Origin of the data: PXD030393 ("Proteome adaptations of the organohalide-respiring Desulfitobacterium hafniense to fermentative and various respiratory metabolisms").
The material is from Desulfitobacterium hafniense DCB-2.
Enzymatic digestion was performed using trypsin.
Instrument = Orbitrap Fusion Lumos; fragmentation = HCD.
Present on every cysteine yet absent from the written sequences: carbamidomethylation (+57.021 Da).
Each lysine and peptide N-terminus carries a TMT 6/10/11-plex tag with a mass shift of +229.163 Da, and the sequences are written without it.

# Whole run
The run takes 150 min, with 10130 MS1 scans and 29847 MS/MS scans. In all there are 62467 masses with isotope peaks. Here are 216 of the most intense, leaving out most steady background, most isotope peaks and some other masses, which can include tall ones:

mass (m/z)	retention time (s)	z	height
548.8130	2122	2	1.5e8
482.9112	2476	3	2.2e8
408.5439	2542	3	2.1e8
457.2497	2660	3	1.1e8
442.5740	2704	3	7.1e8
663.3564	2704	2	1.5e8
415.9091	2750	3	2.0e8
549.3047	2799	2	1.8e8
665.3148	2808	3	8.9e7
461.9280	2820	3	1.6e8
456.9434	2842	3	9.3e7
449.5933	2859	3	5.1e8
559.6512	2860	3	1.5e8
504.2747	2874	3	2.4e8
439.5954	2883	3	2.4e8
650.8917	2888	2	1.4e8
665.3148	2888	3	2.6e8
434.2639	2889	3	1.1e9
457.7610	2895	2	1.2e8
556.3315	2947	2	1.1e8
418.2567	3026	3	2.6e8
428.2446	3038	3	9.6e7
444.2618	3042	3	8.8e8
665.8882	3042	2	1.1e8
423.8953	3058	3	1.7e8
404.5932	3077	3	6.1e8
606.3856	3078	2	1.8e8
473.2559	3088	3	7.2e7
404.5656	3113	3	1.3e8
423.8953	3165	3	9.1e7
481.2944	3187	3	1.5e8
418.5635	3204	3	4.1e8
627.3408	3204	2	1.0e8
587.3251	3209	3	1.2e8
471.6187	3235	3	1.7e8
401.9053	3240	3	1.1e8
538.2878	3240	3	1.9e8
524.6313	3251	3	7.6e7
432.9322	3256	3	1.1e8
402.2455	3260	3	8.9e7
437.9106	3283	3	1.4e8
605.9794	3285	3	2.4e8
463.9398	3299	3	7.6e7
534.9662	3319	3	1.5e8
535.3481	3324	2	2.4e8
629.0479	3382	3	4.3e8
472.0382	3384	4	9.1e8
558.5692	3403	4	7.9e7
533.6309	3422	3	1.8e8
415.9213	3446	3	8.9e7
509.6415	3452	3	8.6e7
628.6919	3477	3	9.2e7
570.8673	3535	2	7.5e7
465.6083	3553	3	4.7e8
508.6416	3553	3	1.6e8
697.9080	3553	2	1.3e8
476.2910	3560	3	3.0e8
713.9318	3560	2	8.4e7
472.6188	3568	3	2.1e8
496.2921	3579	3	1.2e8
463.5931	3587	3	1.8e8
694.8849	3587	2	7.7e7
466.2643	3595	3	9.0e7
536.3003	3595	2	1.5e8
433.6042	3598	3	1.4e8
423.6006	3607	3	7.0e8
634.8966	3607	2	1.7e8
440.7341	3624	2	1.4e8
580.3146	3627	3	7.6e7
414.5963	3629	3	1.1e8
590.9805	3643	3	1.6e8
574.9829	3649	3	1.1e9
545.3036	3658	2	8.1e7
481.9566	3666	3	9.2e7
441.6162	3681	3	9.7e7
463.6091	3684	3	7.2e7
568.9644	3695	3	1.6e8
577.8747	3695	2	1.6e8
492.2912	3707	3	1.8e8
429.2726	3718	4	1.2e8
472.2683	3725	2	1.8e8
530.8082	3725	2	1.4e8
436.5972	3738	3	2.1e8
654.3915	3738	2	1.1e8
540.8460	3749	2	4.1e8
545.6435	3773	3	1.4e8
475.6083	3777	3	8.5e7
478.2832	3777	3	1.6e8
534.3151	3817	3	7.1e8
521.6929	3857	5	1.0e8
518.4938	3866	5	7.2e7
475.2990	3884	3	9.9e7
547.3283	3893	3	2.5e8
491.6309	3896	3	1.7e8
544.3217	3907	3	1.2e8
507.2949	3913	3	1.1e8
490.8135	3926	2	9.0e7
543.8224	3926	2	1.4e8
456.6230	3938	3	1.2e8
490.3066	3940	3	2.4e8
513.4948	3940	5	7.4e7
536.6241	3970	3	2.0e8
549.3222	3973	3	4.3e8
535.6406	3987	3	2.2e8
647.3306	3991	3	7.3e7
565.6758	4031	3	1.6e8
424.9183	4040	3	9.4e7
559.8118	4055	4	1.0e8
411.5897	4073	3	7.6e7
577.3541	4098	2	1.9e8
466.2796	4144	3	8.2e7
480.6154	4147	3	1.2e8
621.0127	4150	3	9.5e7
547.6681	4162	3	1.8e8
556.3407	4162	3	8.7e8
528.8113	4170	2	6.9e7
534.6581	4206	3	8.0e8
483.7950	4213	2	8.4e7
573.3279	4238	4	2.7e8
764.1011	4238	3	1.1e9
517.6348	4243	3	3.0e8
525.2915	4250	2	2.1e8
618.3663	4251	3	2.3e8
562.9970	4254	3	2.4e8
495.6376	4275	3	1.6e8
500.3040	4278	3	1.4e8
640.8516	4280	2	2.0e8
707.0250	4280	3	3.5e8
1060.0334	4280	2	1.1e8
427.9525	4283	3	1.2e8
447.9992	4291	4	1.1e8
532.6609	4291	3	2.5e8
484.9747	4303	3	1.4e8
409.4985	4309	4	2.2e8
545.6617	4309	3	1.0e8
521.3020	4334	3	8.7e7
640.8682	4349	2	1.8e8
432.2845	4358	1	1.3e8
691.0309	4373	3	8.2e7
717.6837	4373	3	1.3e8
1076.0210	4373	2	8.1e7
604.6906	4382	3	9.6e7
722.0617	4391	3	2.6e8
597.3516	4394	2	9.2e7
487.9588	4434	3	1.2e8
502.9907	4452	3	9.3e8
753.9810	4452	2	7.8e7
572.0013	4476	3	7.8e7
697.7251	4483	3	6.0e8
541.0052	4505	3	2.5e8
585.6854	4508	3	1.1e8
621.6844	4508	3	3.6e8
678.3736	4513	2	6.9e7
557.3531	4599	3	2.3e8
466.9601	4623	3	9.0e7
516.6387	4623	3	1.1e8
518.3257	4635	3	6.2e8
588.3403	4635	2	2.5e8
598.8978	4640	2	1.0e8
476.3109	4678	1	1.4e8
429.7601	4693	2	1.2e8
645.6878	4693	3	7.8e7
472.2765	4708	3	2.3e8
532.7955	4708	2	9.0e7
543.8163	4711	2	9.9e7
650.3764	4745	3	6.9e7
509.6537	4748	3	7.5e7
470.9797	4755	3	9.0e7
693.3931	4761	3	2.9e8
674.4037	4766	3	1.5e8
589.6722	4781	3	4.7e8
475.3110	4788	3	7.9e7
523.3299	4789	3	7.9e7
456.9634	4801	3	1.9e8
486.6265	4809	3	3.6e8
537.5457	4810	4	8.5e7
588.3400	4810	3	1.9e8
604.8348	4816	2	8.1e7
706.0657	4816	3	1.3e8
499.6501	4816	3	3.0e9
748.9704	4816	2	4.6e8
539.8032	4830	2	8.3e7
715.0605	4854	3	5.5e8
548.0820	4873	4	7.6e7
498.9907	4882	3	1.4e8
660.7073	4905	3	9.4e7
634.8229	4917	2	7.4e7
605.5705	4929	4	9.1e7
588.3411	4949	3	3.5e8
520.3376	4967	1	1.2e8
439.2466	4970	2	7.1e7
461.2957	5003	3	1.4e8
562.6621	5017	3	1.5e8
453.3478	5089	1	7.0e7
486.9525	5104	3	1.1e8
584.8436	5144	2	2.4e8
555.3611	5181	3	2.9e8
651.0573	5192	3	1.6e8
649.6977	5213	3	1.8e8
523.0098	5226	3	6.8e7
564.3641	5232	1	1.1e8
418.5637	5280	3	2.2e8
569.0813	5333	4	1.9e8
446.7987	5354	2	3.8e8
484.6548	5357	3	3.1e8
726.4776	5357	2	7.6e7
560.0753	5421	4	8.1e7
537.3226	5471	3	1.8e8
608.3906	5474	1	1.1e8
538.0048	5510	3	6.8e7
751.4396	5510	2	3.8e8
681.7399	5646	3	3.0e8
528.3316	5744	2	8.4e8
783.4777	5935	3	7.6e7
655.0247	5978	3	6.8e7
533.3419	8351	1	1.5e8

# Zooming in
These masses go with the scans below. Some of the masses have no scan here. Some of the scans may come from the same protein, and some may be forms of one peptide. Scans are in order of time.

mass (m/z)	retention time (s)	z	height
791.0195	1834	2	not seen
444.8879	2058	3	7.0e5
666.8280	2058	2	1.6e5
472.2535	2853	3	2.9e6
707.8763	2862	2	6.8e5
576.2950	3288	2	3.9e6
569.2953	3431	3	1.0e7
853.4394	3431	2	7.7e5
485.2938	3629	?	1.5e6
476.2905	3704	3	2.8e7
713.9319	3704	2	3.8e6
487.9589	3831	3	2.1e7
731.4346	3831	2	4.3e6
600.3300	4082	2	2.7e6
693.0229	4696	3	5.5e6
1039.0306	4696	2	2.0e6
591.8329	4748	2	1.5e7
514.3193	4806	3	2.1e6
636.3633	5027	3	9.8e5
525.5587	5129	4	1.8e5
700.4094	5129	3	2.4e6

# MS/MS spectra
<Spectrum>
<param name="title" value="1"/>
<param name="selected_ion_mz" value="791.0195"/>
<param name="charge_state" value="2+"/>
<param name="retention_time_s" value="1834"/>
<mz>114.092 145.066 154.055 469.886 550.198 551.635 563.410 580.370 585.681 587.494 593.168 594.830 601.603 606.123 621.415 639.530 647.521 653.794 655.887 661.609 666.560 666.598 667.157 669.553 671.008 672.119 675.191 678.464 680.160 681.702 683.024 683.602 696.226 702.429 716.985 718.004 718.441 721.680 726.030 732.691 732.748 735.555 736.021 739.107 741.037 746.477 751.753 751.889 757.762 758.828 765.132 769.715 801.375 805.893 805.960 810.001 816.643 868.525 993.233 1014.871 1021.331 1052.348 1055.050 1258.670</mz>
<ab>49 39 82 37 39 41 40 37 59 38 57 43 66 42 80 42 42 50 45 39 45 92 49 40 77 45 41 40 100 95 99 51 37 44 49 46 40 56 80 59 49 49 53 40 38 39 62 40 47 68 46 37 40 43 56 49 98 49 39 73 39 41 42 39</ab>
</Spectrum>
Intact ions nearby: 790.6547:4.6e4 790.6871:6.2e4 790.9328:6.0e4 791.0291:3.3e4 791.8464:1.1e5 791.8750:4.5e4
Candidate: not identified

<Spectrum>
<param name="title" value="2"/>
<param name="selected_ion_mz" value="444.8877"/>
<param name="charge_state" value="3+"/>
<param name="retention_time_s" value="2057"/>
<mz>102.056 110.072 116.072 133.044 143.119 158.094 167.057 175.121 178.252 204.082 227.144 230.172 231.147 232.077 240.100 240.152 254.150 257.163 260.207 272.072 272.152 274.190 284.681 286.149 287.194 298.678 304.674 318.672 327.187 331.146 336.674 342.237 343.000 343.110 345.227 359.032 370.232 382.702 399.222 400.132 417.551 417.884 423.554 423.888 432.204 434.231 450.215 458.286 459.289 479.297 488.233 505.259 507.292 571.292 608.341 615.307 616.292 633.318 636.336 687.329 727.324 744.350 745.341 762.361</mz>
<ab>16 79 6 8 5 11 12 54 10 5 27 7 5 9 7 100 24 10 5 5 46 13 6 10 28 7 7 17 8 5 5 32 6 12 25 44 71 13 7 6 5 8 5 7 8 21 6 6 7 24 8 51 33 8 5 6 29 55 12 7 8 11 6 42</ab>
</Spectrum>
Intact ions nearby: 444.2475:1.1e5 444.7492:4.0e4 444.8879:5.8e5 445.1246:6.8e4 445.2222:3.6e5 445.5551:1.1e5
Candidate: GM[+15.9949]HEQCAVR
Reliability: 99%
Next best: none found
From: Uncharacterized protein (Dhaf_3108, B8G070)
Interpreted peaks: y1 at 175.12, y2 at 274.19, y3 at 345.23, y4 at 505.26, y5 at 633.32, y6 at 762.36, y7++ at 450.22, b1 at 287.19, b2 at 434.23, b3 at 571.29, b3++ at 286.15, y1-NH3 at 158.09, y2-NH3 at 257.16, y4-NH3 at 488.23, y5-NH3 at 616.29, y6-H2O at 744.35, y6-NH3 at 745.34, b2-CH4SO at 370.23, b3-CH4SO at 507.29, b4-CH4SO at 636.34, prec-CH4SO+++ at 423.55, int(CA-CO) at 204.08, int(CA) at 232.08, int(CAV) at 331.15, immonium E at 102.06, immonium H at 110.07, immonium C(cam) at 133.04, intact tag at 230.17, prec-CH4SO+++ 13C at 423.89

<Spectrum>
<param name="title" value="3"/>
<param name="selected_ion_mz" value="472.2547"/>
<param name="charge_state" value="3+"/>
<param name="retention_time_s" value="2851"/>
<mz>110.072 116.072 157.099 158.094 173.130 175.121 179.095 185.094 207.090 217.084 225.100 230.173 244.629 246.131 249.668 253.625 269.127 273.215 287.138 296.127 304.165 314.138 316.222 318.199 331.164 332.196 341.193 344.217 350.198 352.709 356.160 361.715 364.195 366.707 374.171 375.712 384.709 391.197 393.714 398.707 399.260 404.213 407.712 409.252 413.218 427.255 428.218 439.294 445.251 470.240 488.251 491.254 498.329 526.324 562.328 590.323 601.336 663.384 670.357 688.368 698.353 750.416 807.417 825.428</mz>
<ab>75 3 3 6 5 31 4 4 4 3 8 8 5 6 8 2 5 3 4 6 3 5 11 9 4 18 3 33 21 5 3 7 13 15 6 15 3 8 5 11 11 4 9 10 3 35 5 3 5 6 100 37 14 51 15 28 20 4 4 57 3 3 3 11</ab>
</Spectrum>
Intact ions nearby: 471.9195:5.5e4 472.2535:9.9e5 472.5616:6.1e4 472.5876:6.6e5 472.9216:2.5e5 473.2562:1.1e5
Candidate: NM[+15.9949]VHSIPSER
Reliability: 99%
Next best: none found
From: L-threonine dehydratase (ilvA, B8FYH6)
Interpreted peaks: y1 at 175.12, y2 at 304.17, y3 at 391.20, y4 at 488.25, y4++ at 244.63, y5 at 601.34, y6 at 688.37, y7 at 825.43, y7++ at 413.22, b1 at 344.22, b2 at 491.25, b3 at 590.32, b4++ at 364.20, b5++ at 407.71, y1-NH3 at 158.09, y2-NH3 at 287.14, y3-NH3 at 374.17, y4-H2O at 470.24, y6-H2O at 670.36, y7-H2O at 807.42, y7-H2O++ at 404.21, b2-CH4SO at 427.26, b3-CH4SO at 526.32, b4-CH4SO at 663.38, b5-CH4SO at 750.42, b5-H2O++ at 398.71, a1 at 316.22, a3 at 562.33, int(PS-CO) at 157.10, int(PS) at 185.09, int(HS-H2O) at 207.09, int(SE) at 217.08, int(HS) at 225.10, int(PSE-H2O) at 296.13, int(PSE) at 314.14, immonium H at 110.07, intact tag at 230.17

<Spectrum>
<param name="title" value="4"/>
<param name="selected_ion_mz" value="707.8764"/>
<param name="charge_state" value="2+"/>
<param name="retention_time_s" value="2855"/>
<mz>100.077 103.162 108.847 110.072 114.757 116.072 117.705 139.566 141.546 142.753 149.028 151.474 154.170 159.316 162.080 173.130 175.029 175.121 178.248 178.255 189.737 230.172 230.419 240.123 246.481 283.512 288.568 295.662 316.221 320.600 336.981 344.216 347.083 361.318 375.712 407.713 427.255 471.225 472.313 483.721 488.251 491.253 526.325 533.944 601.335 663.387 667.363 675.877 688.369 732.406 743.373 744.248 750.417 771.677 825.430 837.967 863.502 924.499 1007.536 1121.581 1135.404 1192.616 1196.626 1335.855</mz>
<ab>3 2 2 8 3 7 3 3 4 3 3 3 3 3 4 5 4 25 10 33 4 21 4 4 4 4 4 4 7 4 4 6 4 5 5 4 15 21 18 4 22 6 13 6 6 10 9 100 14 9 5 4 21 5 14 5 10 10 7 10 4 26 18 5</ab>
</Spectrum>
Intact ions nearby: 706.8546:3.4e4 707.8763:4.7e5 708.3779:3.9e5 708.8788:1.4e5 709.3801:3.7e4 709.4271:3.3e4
The same neutral mass as scan 3, in a different charge state and at about the same time. The peaks in common include that scan's b1, b2, b5++, y1, y4, y5, y6 and y7.
Candidate: NM[+15.9949]VHSIPSER
Reliability: 99%
Next best: none found
From: L-threonine dehydratase (ilvA, B8FYH6)
Interpreted peaks: y1 at 175.12, y4 at 488.25, y5 at 601.34, y6 at 688.37, y7 at 825.43, y8 at 924.50, b1 at 344.22, b2 at 491.25, b5++ at 407.71, y4-NH3 at 471.23, b2-CH4SO at 427.26, b3-CH4SO at 526.33, b4-CH4SO at 663.39, b5-CH4SO at 750.42, b6-CH4SO at 863.50, b7-NH3 at 1007.54, a1 at 316.22, prec-CH4SO++ at 675.88, immonium H at 110.07, intact tag at 230.17

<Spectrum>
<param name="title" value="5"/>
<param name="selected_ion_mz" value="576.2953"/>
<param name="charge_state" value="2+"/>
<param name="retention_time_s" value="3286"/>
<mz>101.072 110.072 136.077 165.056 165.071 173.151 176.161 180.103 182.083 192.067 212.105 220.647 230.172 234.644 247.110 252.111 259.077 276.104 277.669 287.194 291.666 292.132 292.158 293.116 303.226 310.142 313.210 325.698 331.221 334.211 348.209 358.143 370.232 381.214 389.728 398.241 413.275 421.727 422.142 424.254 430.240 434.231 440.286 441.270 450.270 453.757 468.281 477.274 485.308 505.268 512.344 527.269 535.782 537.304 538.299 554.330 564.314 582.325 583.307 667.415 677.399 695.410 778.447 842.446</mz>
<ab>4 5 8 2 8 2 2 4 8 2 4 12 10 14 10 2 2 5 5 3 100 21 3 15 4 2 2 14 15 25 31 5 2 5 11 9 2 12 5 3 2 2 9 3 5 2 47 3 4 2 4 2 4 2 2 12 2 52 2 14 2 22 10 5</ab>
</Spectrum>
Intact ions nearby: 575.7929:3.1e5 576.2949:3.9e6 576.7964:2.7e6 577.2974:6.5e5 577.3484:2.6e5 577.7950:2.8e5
Candidate: THNLM[+15.9949]QY
Reliability: 99%
Next best: none found
From: Chromosome segregation ATPase-like protein (Dhaf_2035, B8FRF7)
Interpreted peaks: y1 at 182.08, y2 at 310.14, b1 at 331.22, b2 at 468.28, b3 at 582.33, b4 at 695.41, b4++ at 348.21, b5 at 842.45, b5++ at 421.73, y2-H2O at 292.13, y2-NH3 at 293.12, b2-H2O at 450.27, b3-H2O at 564.31, b4-H2O at 677.40, b5-CH4SO at 778.45, a1 at 303.23, a2 at 440.29, a3 at 554.33, a4 at 667.42, int(HN) at 252.11, int(M[+15.9949]Q) at 276.10, immonium Q at 101.07, immonium H at 110.07, immonium Y at 136.08, intact tag at 230.17

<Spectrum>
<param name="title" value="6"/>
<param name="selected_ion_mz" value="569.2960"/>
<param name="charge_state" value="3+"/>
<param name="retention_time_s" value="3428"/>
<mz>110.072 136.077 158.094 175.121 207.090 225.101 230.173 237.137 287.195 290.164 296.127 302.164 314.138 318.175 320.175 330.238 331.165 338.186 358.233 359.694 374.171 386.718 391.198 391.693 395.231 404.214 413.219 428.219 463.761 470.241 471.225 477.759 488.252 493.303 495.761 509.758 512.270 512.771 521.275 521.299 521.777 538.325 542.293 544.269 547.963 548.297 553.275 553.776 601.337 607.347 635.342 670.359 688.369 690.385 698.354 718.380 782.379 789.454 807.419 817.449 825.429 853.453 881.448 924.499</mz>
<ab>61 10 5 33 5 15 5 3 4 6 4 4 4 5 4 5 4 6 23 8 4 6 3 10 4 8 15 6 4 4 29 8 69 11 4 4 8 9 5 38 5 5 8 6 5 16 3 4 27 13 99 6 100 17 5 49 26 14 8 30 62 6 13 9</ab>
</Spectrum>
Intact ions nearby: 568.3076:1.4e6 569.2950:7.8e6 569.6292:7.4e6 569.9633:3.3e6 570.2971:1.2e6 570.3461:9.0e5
Compared with scan 3, the neutral mass is about 291.12 Da heavier. Shared peaks include that scan's y1, y3, y4, y5, y6, y7 and y7++. Shifted by that mass, divided by the ion's charge: that scan's b1 to 635.34 (b4 here), b2 to 782.38 (b5 here), b3 to 881.45 (b6 here), b4++ to 509.76 (b7++ here), b5++ to 553.28 (b8++ here).
Candidate: GAYNM[+15.9949]VHSIPSER
Reliability: 99%
Next best: none found
From: L-threonine dehydratase (ilvA, B8FYH6)
Interpreted peaks: y1 at 175.12, y3 at 391.20, y4 at 488.25, y5 at 601.34, y6 at 688.37, y7 at 825.43, y7++ at 413.22, y8 at 924.50, b1 at 287.20, b2 at 358.23, b3 at 521.30, b4 at 635.34, b5 at 782.38, b6 at 881.45, b7++ at 509.76, b8++ at 553.28, y1-NH3 at 158.09, y3-NH3 at 374.17, y4-H2O at 470.24, y4-NH3 at 471.23, y6-H2O at 670.36, y7-H2O at 807.42, y7-H2O++ at 404.21, b5-CH4SO at 718.38, b6-CH4SO at 817.45, b8-H2O++ at 544.27, a2 at 330.24, a3 at 493.30, a4 at 607.35, a6 at 853.45, prec-CH4SO+++ at 547.96, int(HS-H2O) at 207.09, int(HS) at 225.10, int(VH) at 237.14, int(PSE-H2O) at 296.13, int(PSE) at 314.14, int(HSI-H2O) at 320.18, int(HSI) at 338.19, immonium H at 110.07, immonium Y at 136.08, intact tag at 230.17, b8++ 13C at 553.78

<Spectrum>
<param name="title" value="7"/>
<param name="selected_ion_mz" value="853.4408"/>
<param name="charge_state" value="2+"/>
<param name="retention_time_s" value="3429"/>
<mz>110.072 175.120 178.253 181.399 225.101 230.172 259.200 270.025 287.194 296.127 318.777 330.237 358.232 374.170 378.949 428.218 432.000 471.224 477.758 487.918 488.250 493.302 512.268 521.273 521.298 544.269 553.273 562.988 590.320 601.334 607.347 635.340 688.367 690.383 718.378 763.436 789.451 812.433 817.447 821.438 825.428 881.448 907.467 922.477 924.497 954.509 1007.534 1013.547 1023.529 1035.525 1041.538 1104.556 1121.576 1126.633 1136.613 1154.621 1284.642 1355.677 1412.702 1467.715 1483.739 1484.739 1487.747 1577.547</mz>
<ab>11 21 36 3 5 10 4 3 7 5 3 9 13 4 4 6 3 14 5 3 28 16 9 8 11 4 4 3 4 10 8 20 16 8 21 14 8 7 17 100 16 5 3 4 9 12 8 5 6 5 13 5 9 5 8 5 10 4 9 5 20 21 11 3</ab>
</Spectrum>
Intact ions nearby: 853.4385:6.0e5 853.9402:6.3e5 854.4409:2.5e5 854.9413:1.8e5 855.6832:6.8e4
The same neutral mass as scan 6, in a different charge state and at about the same time. The peaks in common include scan 6's b6, b8++, y1, y4, y5, y6, y7 and y8.
Candidate: GAYNM[+15.9949]VHSIPSER
Reliability: 99%
Next best: none found
From: L-threonine dehydratase (ilvA, B8FYH6)
Interpreted peaks: y1 at 175.12, y4 at 488.25, y5 at 601.33, y6 at 688.37, y7 at 825.43, y8 at 924.50, b1 at 287.19, b2 at 358.23, b3 at 521.30, b4 at 635.34, b6 at 881.45, b8++ at 553.27, y3-NH3 at 374.17, y4-NH3 at 471.22, y8-NH3 at 907.47, y9-CH4SO at 1007.53, y10-CH4SO at 1121.58, y11-CH4SO at 1284.64, y12-CH4SO at 1355.68, b5-CH4SO at 718.38, b6-CH4SO at 817.45, b7-CH4SO at 954.51, b8-CH4SO at 1041.54, b8-H2O++ at 544.27, b9-CH4SO at 1154.62, a1 at 259.20, a2 at 330.24, a3 at 493.30, a4 at 607.35, prec-CH4SO++ at 821.44, immonium H at 110.07, intact tag at 230.17

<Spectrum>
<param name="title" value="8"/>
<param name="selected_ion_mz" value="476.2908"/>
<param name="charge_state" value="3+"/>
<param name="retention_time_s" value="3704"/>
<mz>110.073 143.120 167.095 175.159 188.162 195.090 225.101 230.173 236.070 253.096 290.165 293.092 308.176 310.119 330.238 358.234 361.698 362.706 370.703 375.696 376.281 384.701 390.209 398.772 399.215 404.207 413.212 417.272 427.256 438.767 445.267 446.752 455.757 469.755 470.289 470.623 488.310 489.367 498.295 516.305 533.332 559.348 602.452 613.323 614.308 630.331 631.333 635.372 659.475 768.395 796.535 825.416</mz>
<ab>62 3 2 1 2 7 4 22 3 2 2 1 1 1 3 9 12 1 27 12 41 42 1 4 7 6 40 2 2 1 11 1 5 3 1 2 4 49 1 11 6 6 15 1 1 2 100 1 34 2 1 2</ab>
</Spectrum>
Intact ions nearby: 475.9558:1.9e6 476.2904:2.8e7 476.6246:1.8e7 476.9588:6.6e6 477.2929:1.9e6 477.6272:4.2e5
Candidate: QSADHGLLK
Reliability: 99%
Next best: none found
From: Methyl-accepting chemotaxis sensory transducer (Dhaf_3136, B8G098)
Interpreted peaks: y1 at 376.28, y2 at 489.37, y3 at 602.45, y4 at 659.48, y4++ at 330.24, y5 at 796.54, y5++ at 398.77, b1 at 358.23, b2 at 445.27, b3 at 516.31, b4 at 631.33, b5 at 768.40, b5++ at 384.70, b6 at 825.42, b6++ at 413.21, b7++ at 469.76, b2-H2O at 427.26, b3-H2O at 498.30, b4-H2O at 613.32, b4-NH3 at 614.31, b5-H2O++ at 375.70, b6-H2O++ at 404.21, a2 at 417.27, a3 at 488.31, prec-H2O+++ at 470.29, int(HG-CO) at 167.10, int(HG) at 195.09, int(DH-CO) at 225.10, int(DH) at 253.10, int(HGL) at 308.18, int(DHG) at 310.12, immonium H at 110.07, intact tag at 230.17, prec-H2O+++ 13C at 470.62

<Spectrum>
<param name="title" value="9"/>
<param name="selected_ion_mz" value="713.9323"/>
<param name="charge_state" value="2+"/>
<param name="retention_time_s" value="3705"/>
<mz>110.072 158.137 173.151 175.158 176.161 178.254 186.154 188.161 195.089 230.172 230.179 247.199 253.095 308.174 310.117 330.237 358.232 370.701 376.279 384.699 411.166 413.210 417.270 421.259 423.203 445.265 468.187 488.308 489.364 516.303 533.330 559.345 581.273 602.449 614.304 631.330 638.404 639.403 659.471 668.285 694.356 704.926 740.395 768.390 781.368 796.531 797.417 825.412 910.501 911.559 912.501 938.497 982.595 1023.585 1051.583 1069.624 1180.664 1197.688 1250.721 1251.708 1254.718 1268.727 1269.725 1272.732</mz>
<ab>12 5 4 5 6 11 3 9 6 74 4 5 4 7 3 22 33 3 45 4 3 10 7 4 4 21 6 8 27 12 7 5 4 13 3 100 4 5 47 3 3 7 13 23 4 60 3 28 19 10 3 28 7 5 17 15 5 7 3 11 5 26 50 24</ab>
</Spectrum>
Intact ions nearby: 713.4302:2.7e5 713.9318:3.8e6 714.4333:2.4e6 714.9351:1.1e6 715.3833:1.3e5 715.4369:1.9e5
The same neutral mass as scan 8, at another charge and at about the same time. Shared peaks include that scan's b6, b6++, y1, y2, y3, y4, y4++ and y5.
Candidate: QSADHGLLK
Reliability: 99%
Next best: none found
From: Methyl-accepting chemotaxis sensory transducer (Dhaf_3136, B8G098)
Interpreted peaks: y1 at 376.28, y2 at 489.36, y3 at 602.45, y4 at 659.47, y4++ at 330.24, y5 at 796.53, y6 at 911.56, y7 at 982.60, y8 at 1069.62, b1 at 358.23, b2 at 445.27, b3 at 516.30, b4 at 631.33, b5 at 768.39, b5++ at 384.70, b6 at 825.41, b6++ at 413.21, b7 at 938.50, b8 at 1051.58, b4-NH3 at 614.30, a2 at 417.27, a3 at 488.31, a5 at 740.40, a6 at 797.42, a7 at 910.50, a8 at 1023.59, prec-H2O++ at 704.93, int(HG) at 195.09, int(DH) at 253.10, int(HGL) at 308.17, int(DHG) at 310.12, int(SADH) at 411.17, int(HGLL) at 421.26, int(DHGL) at 423.20, immonium H at 110.07, intact tag at 230.17

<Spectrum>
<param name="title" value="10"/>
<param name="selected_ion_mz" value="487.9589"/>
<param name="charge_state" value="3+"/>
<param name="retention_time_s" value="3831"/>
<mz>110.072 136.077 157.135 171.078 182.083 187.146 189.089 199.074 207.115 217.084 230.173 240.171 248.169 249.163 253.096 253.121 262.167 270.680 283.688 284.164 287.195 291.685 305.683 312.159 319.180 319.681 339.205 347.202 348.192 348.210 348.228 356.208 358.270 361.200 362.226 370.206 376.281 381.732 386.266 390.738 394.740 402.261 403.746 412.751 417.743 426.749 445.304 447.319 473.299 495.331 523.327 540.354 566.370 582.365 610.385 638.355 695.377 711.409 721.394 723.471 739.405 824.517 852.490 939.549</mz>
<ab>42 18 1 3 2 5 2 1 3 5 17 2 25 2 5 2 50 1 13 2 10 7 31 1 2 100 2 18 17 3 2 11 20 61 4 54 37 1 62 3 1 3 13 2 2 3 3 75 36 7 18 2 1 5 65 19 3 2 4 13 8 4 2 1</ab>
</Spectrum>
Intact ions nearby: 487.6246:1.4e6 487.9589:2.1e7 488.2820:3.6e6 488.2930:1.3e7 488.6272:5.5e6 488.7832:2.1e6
Candidate: GVHDTLYAK
Reliability: 99%
Next best: none found
From: DUF554 domain-containing protein (Dhaf_4952, B8G0K8)
Interpreted peaks: y1 at 376.28, y2 at 447.32, y3 at 610.39, y4 at 723.47, y5 at 824.52, y6 at 939.55, b1 at 287.20, b2 at 386.27, b3 at 523.33, b3++ at 262.17, b4 at 638.36, b4++ at 319.68, b5 at 739.41, b5++ at 370.21, b6 at 852.49, b6++ at 426.75, b5-H2O at 721.39, b5-H2O++ at 361.20, b6-H2O++ at 417.74, a2 at 358.27, a3 at 495.33, a5 at 711.41, int(DT-CO) at 189.09, int(DT-H2O) at 199.07, int(DT) at 217.08, int(HD) at 253.10, immonium H at 110.07, immonium Y at 136.08, intact tag at 230.17

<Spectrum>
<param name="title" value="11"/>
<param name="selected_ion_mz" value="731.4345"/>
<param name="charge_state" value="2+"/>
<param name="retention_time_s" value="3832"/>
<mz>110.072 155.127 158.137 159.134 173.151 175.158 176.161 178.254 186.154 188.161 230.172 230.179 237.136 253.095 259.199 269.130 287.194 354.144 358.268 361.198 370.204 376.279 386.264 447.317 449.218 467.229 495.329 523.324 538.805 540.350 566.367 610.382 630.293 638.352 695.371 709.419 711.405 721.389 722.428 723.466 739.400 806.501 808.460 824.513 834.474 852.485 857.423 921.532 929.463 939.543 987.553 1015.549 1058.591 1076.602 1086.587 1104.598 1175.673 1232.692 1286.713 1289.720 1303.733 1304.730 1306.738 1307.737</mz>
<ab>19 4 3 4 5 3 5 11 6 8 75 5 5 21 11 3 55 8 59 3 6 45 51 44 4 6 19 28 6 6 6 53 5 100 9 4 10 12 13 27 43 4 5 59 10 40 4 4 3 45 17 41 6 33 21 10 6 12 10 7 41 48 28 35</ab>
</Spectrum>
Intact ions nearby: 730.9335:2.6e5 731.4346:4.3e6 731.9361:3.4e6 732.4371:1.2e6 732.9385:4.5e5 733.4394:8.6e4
Same neutral mass as scan 10, in a different charge state and at about the same time. The peaks in common include scan 10's b5++, b6, y1, y2, y3, y4, y5 and y6.
Candidate: GVHDTLYAK
Reliability: 99%
Next best: none found
From: DUF554 domain-containing protein (Dhaf_4952, B8G0K8)
Interpreted peaks: y1 at 376.28, y2 at 447.32, y3 at 610.38, y4 at 723.47, y5 at 824.51, y6 at 939.54, y7 at 1076.60, y7++ at 538.81, y8 at 1175.67, b1 at 287.19, b2 at 386.26, b3 at 523.32, b4 at 638.35, b5 at 739.40, b5++ at 370.20, b6 at 852.49, b7 at 1015.55, b8 at 1086.59, y5-H2O at 806.50, y6-H2O at 921.53, y7-H2O at 1058.59, b5-H2O at 721.39, b5-H2O++ at 361.20, b6-H2O at 834.47, a1 at 259.20, a2 at 358.27, a3 at 495.33, a5 at 711.41, a7 at 987.55, prec-H2O++ at 722.43, int(VH) at 237.14, int(HD) at 253.10, int(HDT) at 354.14, int(HDTL) at 467.23, immonium H at 110.07, intact tag at 230.17

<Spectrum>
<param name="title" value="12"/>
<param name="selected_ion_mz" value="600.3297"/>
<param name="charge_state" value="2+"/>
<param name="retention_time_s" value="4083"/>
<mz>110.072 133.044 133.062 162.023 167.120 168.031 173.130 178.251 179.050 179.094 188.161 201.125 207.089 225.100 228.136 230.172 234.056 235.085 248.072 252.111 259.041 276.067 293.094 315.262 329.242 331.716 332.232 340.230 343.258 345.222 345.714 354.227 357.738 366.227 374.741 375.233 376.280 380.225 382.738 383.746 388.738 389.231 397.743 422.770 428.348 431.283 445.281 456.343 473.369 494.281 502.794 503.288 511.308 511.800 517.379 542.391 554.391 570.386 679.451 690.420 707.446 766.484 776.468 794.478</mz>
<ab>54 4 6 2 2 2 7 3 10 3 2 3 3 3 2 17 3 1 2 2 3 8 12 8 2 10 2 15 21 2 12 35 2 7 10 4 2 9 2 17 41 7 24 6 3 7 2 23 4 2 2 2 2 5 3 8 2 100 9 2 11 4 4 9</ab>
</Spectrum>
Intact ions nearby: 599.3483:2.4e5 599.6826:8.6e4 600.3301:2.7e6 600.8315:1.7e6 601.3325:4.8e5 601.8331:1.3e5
Candidate: LINHSINC
Reliability: 99%
Next best: none found
From: Transcriptional regulator, Crp/Fnr family (Dhaf_2618, B8FVD5)
Interpreted peaks: y1 at 179.05, y2 at 293.09, b1 at 343.26, b2 at 456.34, b3 at 570.39, b4 at 707.45, b4++ at 354.23, b5 at 794.48, b5++ at 397.74, b7++ at 511.31, y2-NH3 at 276.07, b4-NH3 at 690.42, b4-H2O++ at 345.22, b4-NH3++ at 345.71, b5-H2O at 776.47, b5-H2O++ at 388.74, b5-NH3++ at 389.23, b6-H2O++ at 445.28, b7-NH3++ at 502.79, a1 at 315.26, a2 at 428.35, a3 at 542.39, a4 at 679.45, a5 at 766.48, int(SI-CO) at 173.13, int(SI) at 201.13, int(HS-H2O) at 207.09, int(HS) at 225.10, int(IN) at 228.14, int(NH) at 252.11, immonium H at 110.07, immonium C(cam) at 133.04, intact tag at 230.17

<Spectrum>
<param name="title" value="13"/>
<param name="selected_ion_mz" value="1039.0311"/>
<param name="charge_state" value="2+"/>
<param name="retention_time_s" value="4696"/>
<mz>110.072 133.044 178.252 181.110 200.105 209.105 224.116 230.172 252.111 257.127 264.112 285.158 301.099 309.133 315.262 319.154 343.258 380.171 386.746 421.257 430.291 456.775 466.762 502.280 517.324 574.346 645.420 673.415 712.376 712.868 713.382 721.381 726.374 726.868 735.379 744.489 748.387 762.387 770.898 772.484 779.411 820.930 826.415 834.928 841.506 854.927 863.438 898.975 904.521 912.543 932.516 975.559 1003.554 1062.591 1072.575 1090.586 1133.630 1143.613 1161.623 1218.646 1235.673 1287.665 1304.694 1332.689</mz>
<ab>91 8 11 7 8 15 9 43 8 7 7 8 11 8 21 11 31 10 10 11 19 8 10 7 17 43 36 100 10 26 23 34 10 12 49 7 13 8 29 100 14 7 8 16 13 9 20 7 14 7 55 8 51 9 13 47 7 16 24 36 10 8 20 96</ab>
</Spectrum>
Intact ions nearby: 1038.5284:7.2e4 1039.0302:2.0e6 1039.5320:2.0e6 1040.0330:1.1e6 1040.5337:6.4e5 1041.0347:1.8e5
Candidate: LSSGVVCASAGNHAQGVAY
Reliability: 99%
Next best: none found
From: L-threonine dehydratase (ilvA, B8FYH6)
Interpreted peaks: b1 at 343.26, b2 at 430.29, b3 at 517.32, b4 at 574.35, b5 at 673.42, b6 at 772.48, b7 at 932.52, b8 at 1003.55, b9 at 1090.59, b10 at 1161.62, b11 at 1218.65, b12 at 1332.69, b13++ at 735.38, b14++ at 770.90, b15++ at 834.93, b16++ at 863.44, b9-H2O at 1072.58, b10-H2O at 1143.61, b13-H2O++ at 726.37, b13-NH3++ at 726.87, b14-NH3++ at 762.39, b15-NH3++ at 826.42, b16-NH3++ at 854.93, a1 at 315.26, a5 at 645.42, a6 at 744.49, a7 at 904.52, a8 at 975.56, a9 at 1062.59, a10 at 1133.63, a12 at 1304.69, int(HA-CO) at 181.11, int(AQ) at 200.11, int(HA) at 209.11, int(NH-CO) at 224.12, int(NH) at 252.11, int(AQG) at 257.13, int(QGV) at 285.16, int(GNH) at 309.13, int(AGNH) at 380.17, immonium H at 110.07, immonium C(cam) at 133.04, intact tag at 230.17

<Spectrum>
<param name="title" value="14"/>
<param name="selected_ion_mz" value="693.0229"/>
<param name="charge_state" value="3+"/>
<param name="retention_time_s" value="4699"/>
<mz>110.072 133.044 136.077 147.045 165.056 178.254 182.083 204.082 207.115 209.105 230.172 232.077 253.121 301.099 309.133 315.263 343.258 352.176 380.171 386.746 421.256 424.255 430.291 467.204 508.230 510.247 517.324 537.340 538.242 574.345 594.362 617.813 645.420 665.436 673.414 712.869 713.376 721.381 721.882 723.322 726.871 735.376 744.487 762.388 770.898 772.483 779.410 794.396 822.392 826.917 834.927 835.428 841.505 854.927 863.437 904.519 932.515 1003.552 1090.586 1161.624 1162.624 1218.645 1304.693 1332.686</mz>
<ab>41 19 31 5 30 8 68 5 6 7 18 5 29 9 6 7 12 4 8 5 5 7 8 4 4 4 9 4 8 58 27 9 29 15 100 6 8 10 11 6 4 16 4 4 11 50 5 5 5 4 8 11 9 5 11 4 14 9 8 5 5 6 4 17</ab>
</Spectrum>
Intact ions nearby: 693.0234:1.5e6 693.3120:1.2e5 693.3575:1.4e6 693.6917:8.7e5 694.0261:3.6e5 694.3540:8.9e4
The same neutral mass as scan 13, in a different charge state and at about the same time. The peaks in common include scan 13's b9, b10, b11, b12, b13++, b14++, b15++ and b16++.
Candidate: LSSGVVCASAGNHAQGVAY
Reliability: 99%
Next best: none found
From: L-threonine dehydratase (ilvA, B8FYH6)
Interpreted peaks: y1 at 182.08, y2 at 253.12, b1 at 343.26, b2 at 430.29, b3 at 517.32, b4 at 574.35, b5 at 673.41, b6 at 772.48, b7 at 932.52, b8 at 1003.55, b9 at 1090.59, b10 at 1161.62, b11 at 1218.65, b12 at 1332.69, b13++ at 735.38, b14++ at 770.90, b15++ at 834.93, b16++ at 863.44, b13-NH3++ at 726.87, b14-NH3++ at 762.39, b16-NH3++ at 854.93, a1 at 315.26, a5 at 645.42, a6 at 744.49, a7 at 904.52, a12 at 1304.69, int(CA-CO) at 204.08, int(HA) at 209.11, int(CA) at 232.08, int(GNH) at 309.13, int(AGNH) at 380.17, immonium H at 110.07, immonium C(cam) at 133.04, immonium Y at 136.08, intact tag at 230.17, b15++ 13C at 835.43, b10 13C at 1162.62

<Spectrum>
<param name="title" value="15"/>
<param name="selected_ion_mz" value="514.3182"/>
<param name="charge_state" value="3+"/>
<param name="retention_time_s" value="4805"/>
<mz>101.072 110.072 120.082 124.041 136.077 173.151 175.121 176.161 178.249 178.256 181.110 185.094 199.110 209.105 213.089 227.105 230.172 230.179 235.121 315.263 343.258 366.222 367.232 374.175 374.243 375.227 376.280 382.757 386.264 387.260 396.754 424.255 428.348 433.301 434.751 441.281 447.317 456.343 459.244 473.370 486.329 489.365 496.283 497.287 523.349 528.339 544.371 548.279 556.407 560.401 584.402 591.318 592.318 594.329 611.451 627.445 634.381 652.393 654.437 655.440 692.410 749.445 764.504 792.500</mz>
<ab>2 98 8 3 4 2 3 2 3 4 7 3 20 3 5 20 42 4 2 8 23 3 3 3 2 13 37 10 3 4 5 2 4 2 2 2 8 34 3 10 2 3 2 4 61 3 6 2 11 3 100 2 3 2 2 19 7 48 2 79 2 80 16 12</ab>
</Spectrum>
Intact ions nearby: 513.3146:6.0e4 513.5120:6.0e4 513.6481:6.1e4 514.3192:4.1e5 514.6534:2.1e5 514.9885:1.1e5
Candidate: LLQAHPEFK
Reliability: 99%
Next best: none found
From: DEAD_2 domain protein (Dhaf_2947, B8FYP7)
Interpreted peaks: y1 at 376.28, y2 at 523.35, y3 at 652.39, y4 at 749.45, y4++ at 375.23, b1 at 343.26, b2 at 456.34, b3 at 584.40, b4 at 655.44, b5 at 792.50, b5++ at 396.75, y3-H2O at 634.38, y4-H2O++ at 366.22, y5-H2O++ at 434.75, a1 at 315.26, a2 at 428.35, a3 at 556.41, a4 at 627.45, a5 at 764.50, int(AH-CO) at 181.11, int(PE-CO) at 199.11, int(AH) at 209.11, int(PE) at 227.11, int(HP) at 235.12, int(PEF) at 374.18, immonium Q at 101.07, immonium H at 110.07, immonium F at 120.08, intact tag at 230.17

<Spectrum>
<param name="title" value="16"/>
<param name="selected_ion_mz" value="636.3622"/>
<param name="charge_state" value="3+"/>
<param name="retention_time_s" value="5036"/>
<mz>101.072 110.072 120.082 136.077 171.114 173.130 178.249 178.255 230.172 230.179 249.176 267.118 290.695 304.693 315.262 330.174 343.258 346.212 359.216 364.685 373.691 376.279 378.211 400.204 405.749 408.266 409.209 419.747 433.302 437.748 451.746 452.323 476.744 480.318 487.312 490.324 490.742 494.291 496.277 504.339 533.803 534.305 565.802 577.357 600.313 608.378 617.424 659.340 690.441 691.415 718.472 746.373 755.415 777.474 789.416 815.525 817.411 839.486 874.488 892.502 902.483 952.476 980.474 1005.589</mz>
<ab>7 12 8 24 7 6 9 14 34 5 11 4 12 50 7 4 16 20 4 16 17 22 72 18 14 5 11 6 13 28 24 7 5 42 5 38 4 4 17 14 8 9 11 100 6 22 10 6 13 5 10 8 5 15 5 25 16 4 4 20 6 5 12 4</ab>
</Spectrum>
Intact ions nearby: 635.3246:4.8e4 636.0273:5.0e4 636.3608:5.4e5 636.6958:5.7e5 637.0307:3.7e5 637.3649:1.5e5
Candidate: IHQM[+15.9949]FLDSISGGK
Reliability: 99%
Next best: none found
From: Pyridoxal 5'-phosphate synthase subunit PdxT (pdxT, B8FZR4)
Interpreted peaks: y1 at 376.28, y2 at 433.30, y3 at 490.32, y4 at 577.36, y5 at 690.44, y6 at 777.47, y7 at 892.50, y8 at 1005.59, b1 at 343.26, b2 at 480.32, b3 at 608.38, b3++ at 304.69, b4 at 755.42, b4++ at 378.21, b5 at 902.48, b5++ at 451.75, b7++ at 565.80, y7-H2O at 874.49, y7-H2O++ at 437.75, y8-H2O++ at 494.29, b4-CH4SO at 691.42, b8-H2O++ at 600.31, a1 at 315.26, a2 at 452.32, immonium Q at 101.07, immonium H at 110.07, immonium F at 120.08, intact tag at 230.17
Probable second peptide in the scan: EHYSAYLPTLQK, 3+, precursor 636.70. Ions: b2 at 496.28, y2 at 504.34, y3 at 617.42, b3 at 659.34, y4 at 718.47, b4 at 746.37, y5 at 815.53, b5 at 817.41, b6 at 980.47

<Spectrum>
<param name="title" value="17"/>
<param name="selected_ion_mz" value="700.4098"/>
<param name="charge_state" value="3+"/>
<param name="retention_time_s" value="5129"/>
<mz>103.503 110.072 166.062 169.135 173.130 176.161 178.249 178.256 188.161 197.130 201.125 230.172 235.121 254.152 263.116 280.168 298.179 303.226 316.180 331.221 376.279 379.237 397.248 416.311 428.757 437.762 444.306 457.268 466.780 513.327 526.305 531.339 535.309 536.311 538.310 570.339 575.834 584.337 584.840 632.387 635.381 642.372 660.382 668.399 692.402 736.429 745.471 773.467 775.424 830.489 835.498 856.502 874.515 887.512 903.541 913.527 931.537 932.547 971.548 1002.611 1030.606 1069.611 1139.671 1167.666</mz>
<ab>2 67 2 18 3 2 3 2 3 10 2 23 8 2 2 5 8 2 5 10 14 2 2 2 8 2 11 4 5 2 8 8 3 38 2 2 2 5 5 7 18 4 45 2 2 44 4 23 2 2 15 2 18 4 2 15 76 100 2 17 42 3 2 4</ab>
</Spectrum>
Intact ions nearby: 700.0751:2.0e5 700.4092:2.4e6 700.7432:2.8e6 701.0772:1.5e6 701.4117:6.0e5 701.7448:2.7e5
Candidate: TISEITGVHPVTVCK
Reliability: 99%
Next best: none found
From: Transcriptional regulator, Crp/Fnr family (Dhaf_2618, B8FVD5)
Interpreted peaks: y1 at 376.28, y2 at 536.31, y3 at 635.38, y4 at 736.43, y5 at 835.50, y6 at 932.55, y6++ at 466.78, y7 at 1069.61, y7++ at 535.31, y8++ at 584.84, b1 at 331.22, b2 at 444.31, b3 at 531.34, b4 at 660.38, b5 at 773.47, b6 at 874.52, b7 at 931.54, b8 at 1030.61, b9 at 1167.67, b9++ at 584.34, y7-H2O++ at 526.31, y8-H2O++ at 575.83, b3-H2O at 513.33, b4-H2O at 642.37, b6-H2O at 856.50, b7-H2O at 913.53, a1 at 303.23, a2 at 416.31, a4 at 632.39, a5 at 745.47, a7 at 903.54, a8 at 1002.61, a9 at 1139.67, int(PV-CO) at 169.14, int(IS-CO) at 173.13, int(PV) at 197.13, int(IS) at 201.13, int(HP) at 235.12, int(PVT-H2O) at 280.17, int(PVT) at 298.18, int(PVTV) at 397.25, immonium H at 110.07, intact tag at 230.17

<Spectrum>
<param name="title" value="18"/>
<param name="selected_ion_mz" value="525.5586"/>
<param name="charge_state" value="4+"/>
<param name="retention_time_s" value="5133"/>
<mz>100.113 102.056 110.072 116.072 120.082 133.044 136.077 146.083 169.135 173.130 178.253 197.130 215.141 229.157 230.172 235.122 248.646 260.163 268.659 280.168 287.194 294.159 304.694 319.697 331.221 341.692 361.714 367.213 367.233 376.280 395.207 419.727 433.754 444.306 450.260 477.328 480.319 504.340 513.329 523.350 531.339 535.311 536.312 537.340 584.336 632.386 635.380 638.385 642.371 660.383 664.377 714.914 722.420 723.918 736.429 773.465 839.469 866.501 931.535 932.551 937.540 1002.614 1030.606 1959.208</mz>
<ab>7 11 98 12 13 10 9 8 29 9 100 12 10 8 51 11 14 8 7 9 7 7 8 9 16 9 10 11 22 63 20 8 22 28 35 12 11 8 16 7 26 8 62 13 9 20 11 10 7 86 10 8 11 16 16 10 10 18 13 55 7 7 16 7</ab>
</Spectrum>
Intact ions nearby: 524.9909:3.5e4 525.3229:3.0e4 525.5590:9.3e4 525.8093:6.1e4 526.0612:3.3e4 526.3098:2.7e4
The same neutral mass as scan 17, in a different charge state and at about the same time. Shared peaks include that scan's b8, b9++, y1, y2, y3, y4, y6 and y7++.
Candidate: TISEITGVHPVTVCK
Reliability: 99%
Next best: none found
From: Transcriptional regulator, Crp/Fnr family (Dhaf_2618, B8FVD5)
Interpreted peaks: y1 at 376.28, y2 at 536.31, y2++ at 268.66, y3 at 635.38, y4 at 736.43, y6 at 932.55, y7++ at 535.31, b1 at 331.22, b2 at 444.31, b3 at 531.34, b4 at 660.38, b5 at 773.47, b7 at 931.54, b8 at 1030.61, b9++ at 584.34, b3-H2O at 513.33, b4-H2O at 642.37, b12-H2O++ at 723.92, a4 at 632.39, a8 at 1002.61, int(PV-CO) at 169.14, int(PV) at 197.13, int(IT) at 215.14, int(HP) at 235.12, int(GVH) at 294.16, int(TGVH) at 395.21, immonium E at 102.06, immonium H at 110.07, immonium C(cam) at 133.04, intact tag at 230.17

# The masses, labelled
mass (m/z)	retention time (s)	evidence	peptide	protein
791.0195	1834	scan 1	no label	-
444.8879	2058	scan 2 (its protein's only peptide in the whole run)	GM[+15.9949]HEQCAVR	Uncharacterized protein (B8G070) (rests on one peptide)
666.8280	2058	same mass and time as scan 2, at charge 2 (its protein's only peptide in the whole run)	GM[+15.9949]HEQCAVR	Uncharacterized protein (B8G070) (rests on one peptide)
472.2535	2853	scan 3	NM[+15.9949]VHSIPSER	ilvA
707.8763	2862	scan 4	NM[+15.9949]VHSIPSER	ilvA
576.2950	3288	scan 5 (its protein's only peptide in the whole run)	THNLM[+15.9949]QY	Chromosome segregation ATPase-like protein (B8FRF7) (rests on one peptide)
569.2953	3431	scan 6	GAYNM[+15.9949]VHSIPSER	ilvA
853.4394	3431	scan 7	GAYNM[+15.9949]VHSIPSER	ilvA
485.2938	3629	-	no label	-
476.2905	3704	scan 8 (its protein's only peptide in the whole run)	QSADHGLLK	Methyl-accepting chemotaxis sensory transducer (B8G098) (rests on one peptide)
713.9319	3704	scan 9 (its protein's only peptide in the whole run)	QSADHGLLK	Methyl-accepting chemotaxis sensory transducer (B8G098) (rests on one peptide)
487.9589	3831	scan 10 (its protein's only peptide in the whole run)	GVHDTLYAK	DUF554 domain-containing protein (B8G0K8) (rests on one peptide)
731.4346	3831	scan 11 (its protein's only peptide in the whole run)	GVHDTLYAK	DUF554 domain-containing protein (B8G0K8) (rests on one peptide)
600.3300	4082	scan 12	LINHSINC	Transcriptional regulator, Crp/Fnr family (B8FVD5)
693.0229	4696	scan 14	LSSGVVCASAGNHAQGVAY	ilvA
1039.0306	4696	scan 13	LSSGVVCASAGNHAQGVAY	ilvA
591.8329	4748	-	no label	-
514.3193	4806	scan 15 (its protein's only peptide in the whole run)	LLQAHPEFK	DEAD_2 domain protein (B8FYP7) (rests on one peptide)
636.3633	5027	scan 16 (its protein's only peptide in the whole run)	IHQM[+15.9949]FLDSISGGK	pdxT (rests on one peptide)
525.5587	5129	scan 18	TISEITGVHPVTVCK	Transcriptional regulator, Crp/Fnr family (B8FVD5)
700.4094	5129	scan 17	TISEITGVHPVTVCK	Transcriptional regulator, Crp/Fnr family (B8FVD5)

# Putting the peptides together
- Scans 3, 4, 6, 7, 13 and 14: 3 peptides of L-threonine dehydratase (ilvA, B8FYH6). These scans cover residues 56-87 of its 415 residues.
- Scans 12, 17 and 18: 2 peptides of Transcriptional regulator, Crp/Fnr family (Dhaf_2618, B8FVD5). These scans cover residues 178-192 and 221-228 of its 228 residues.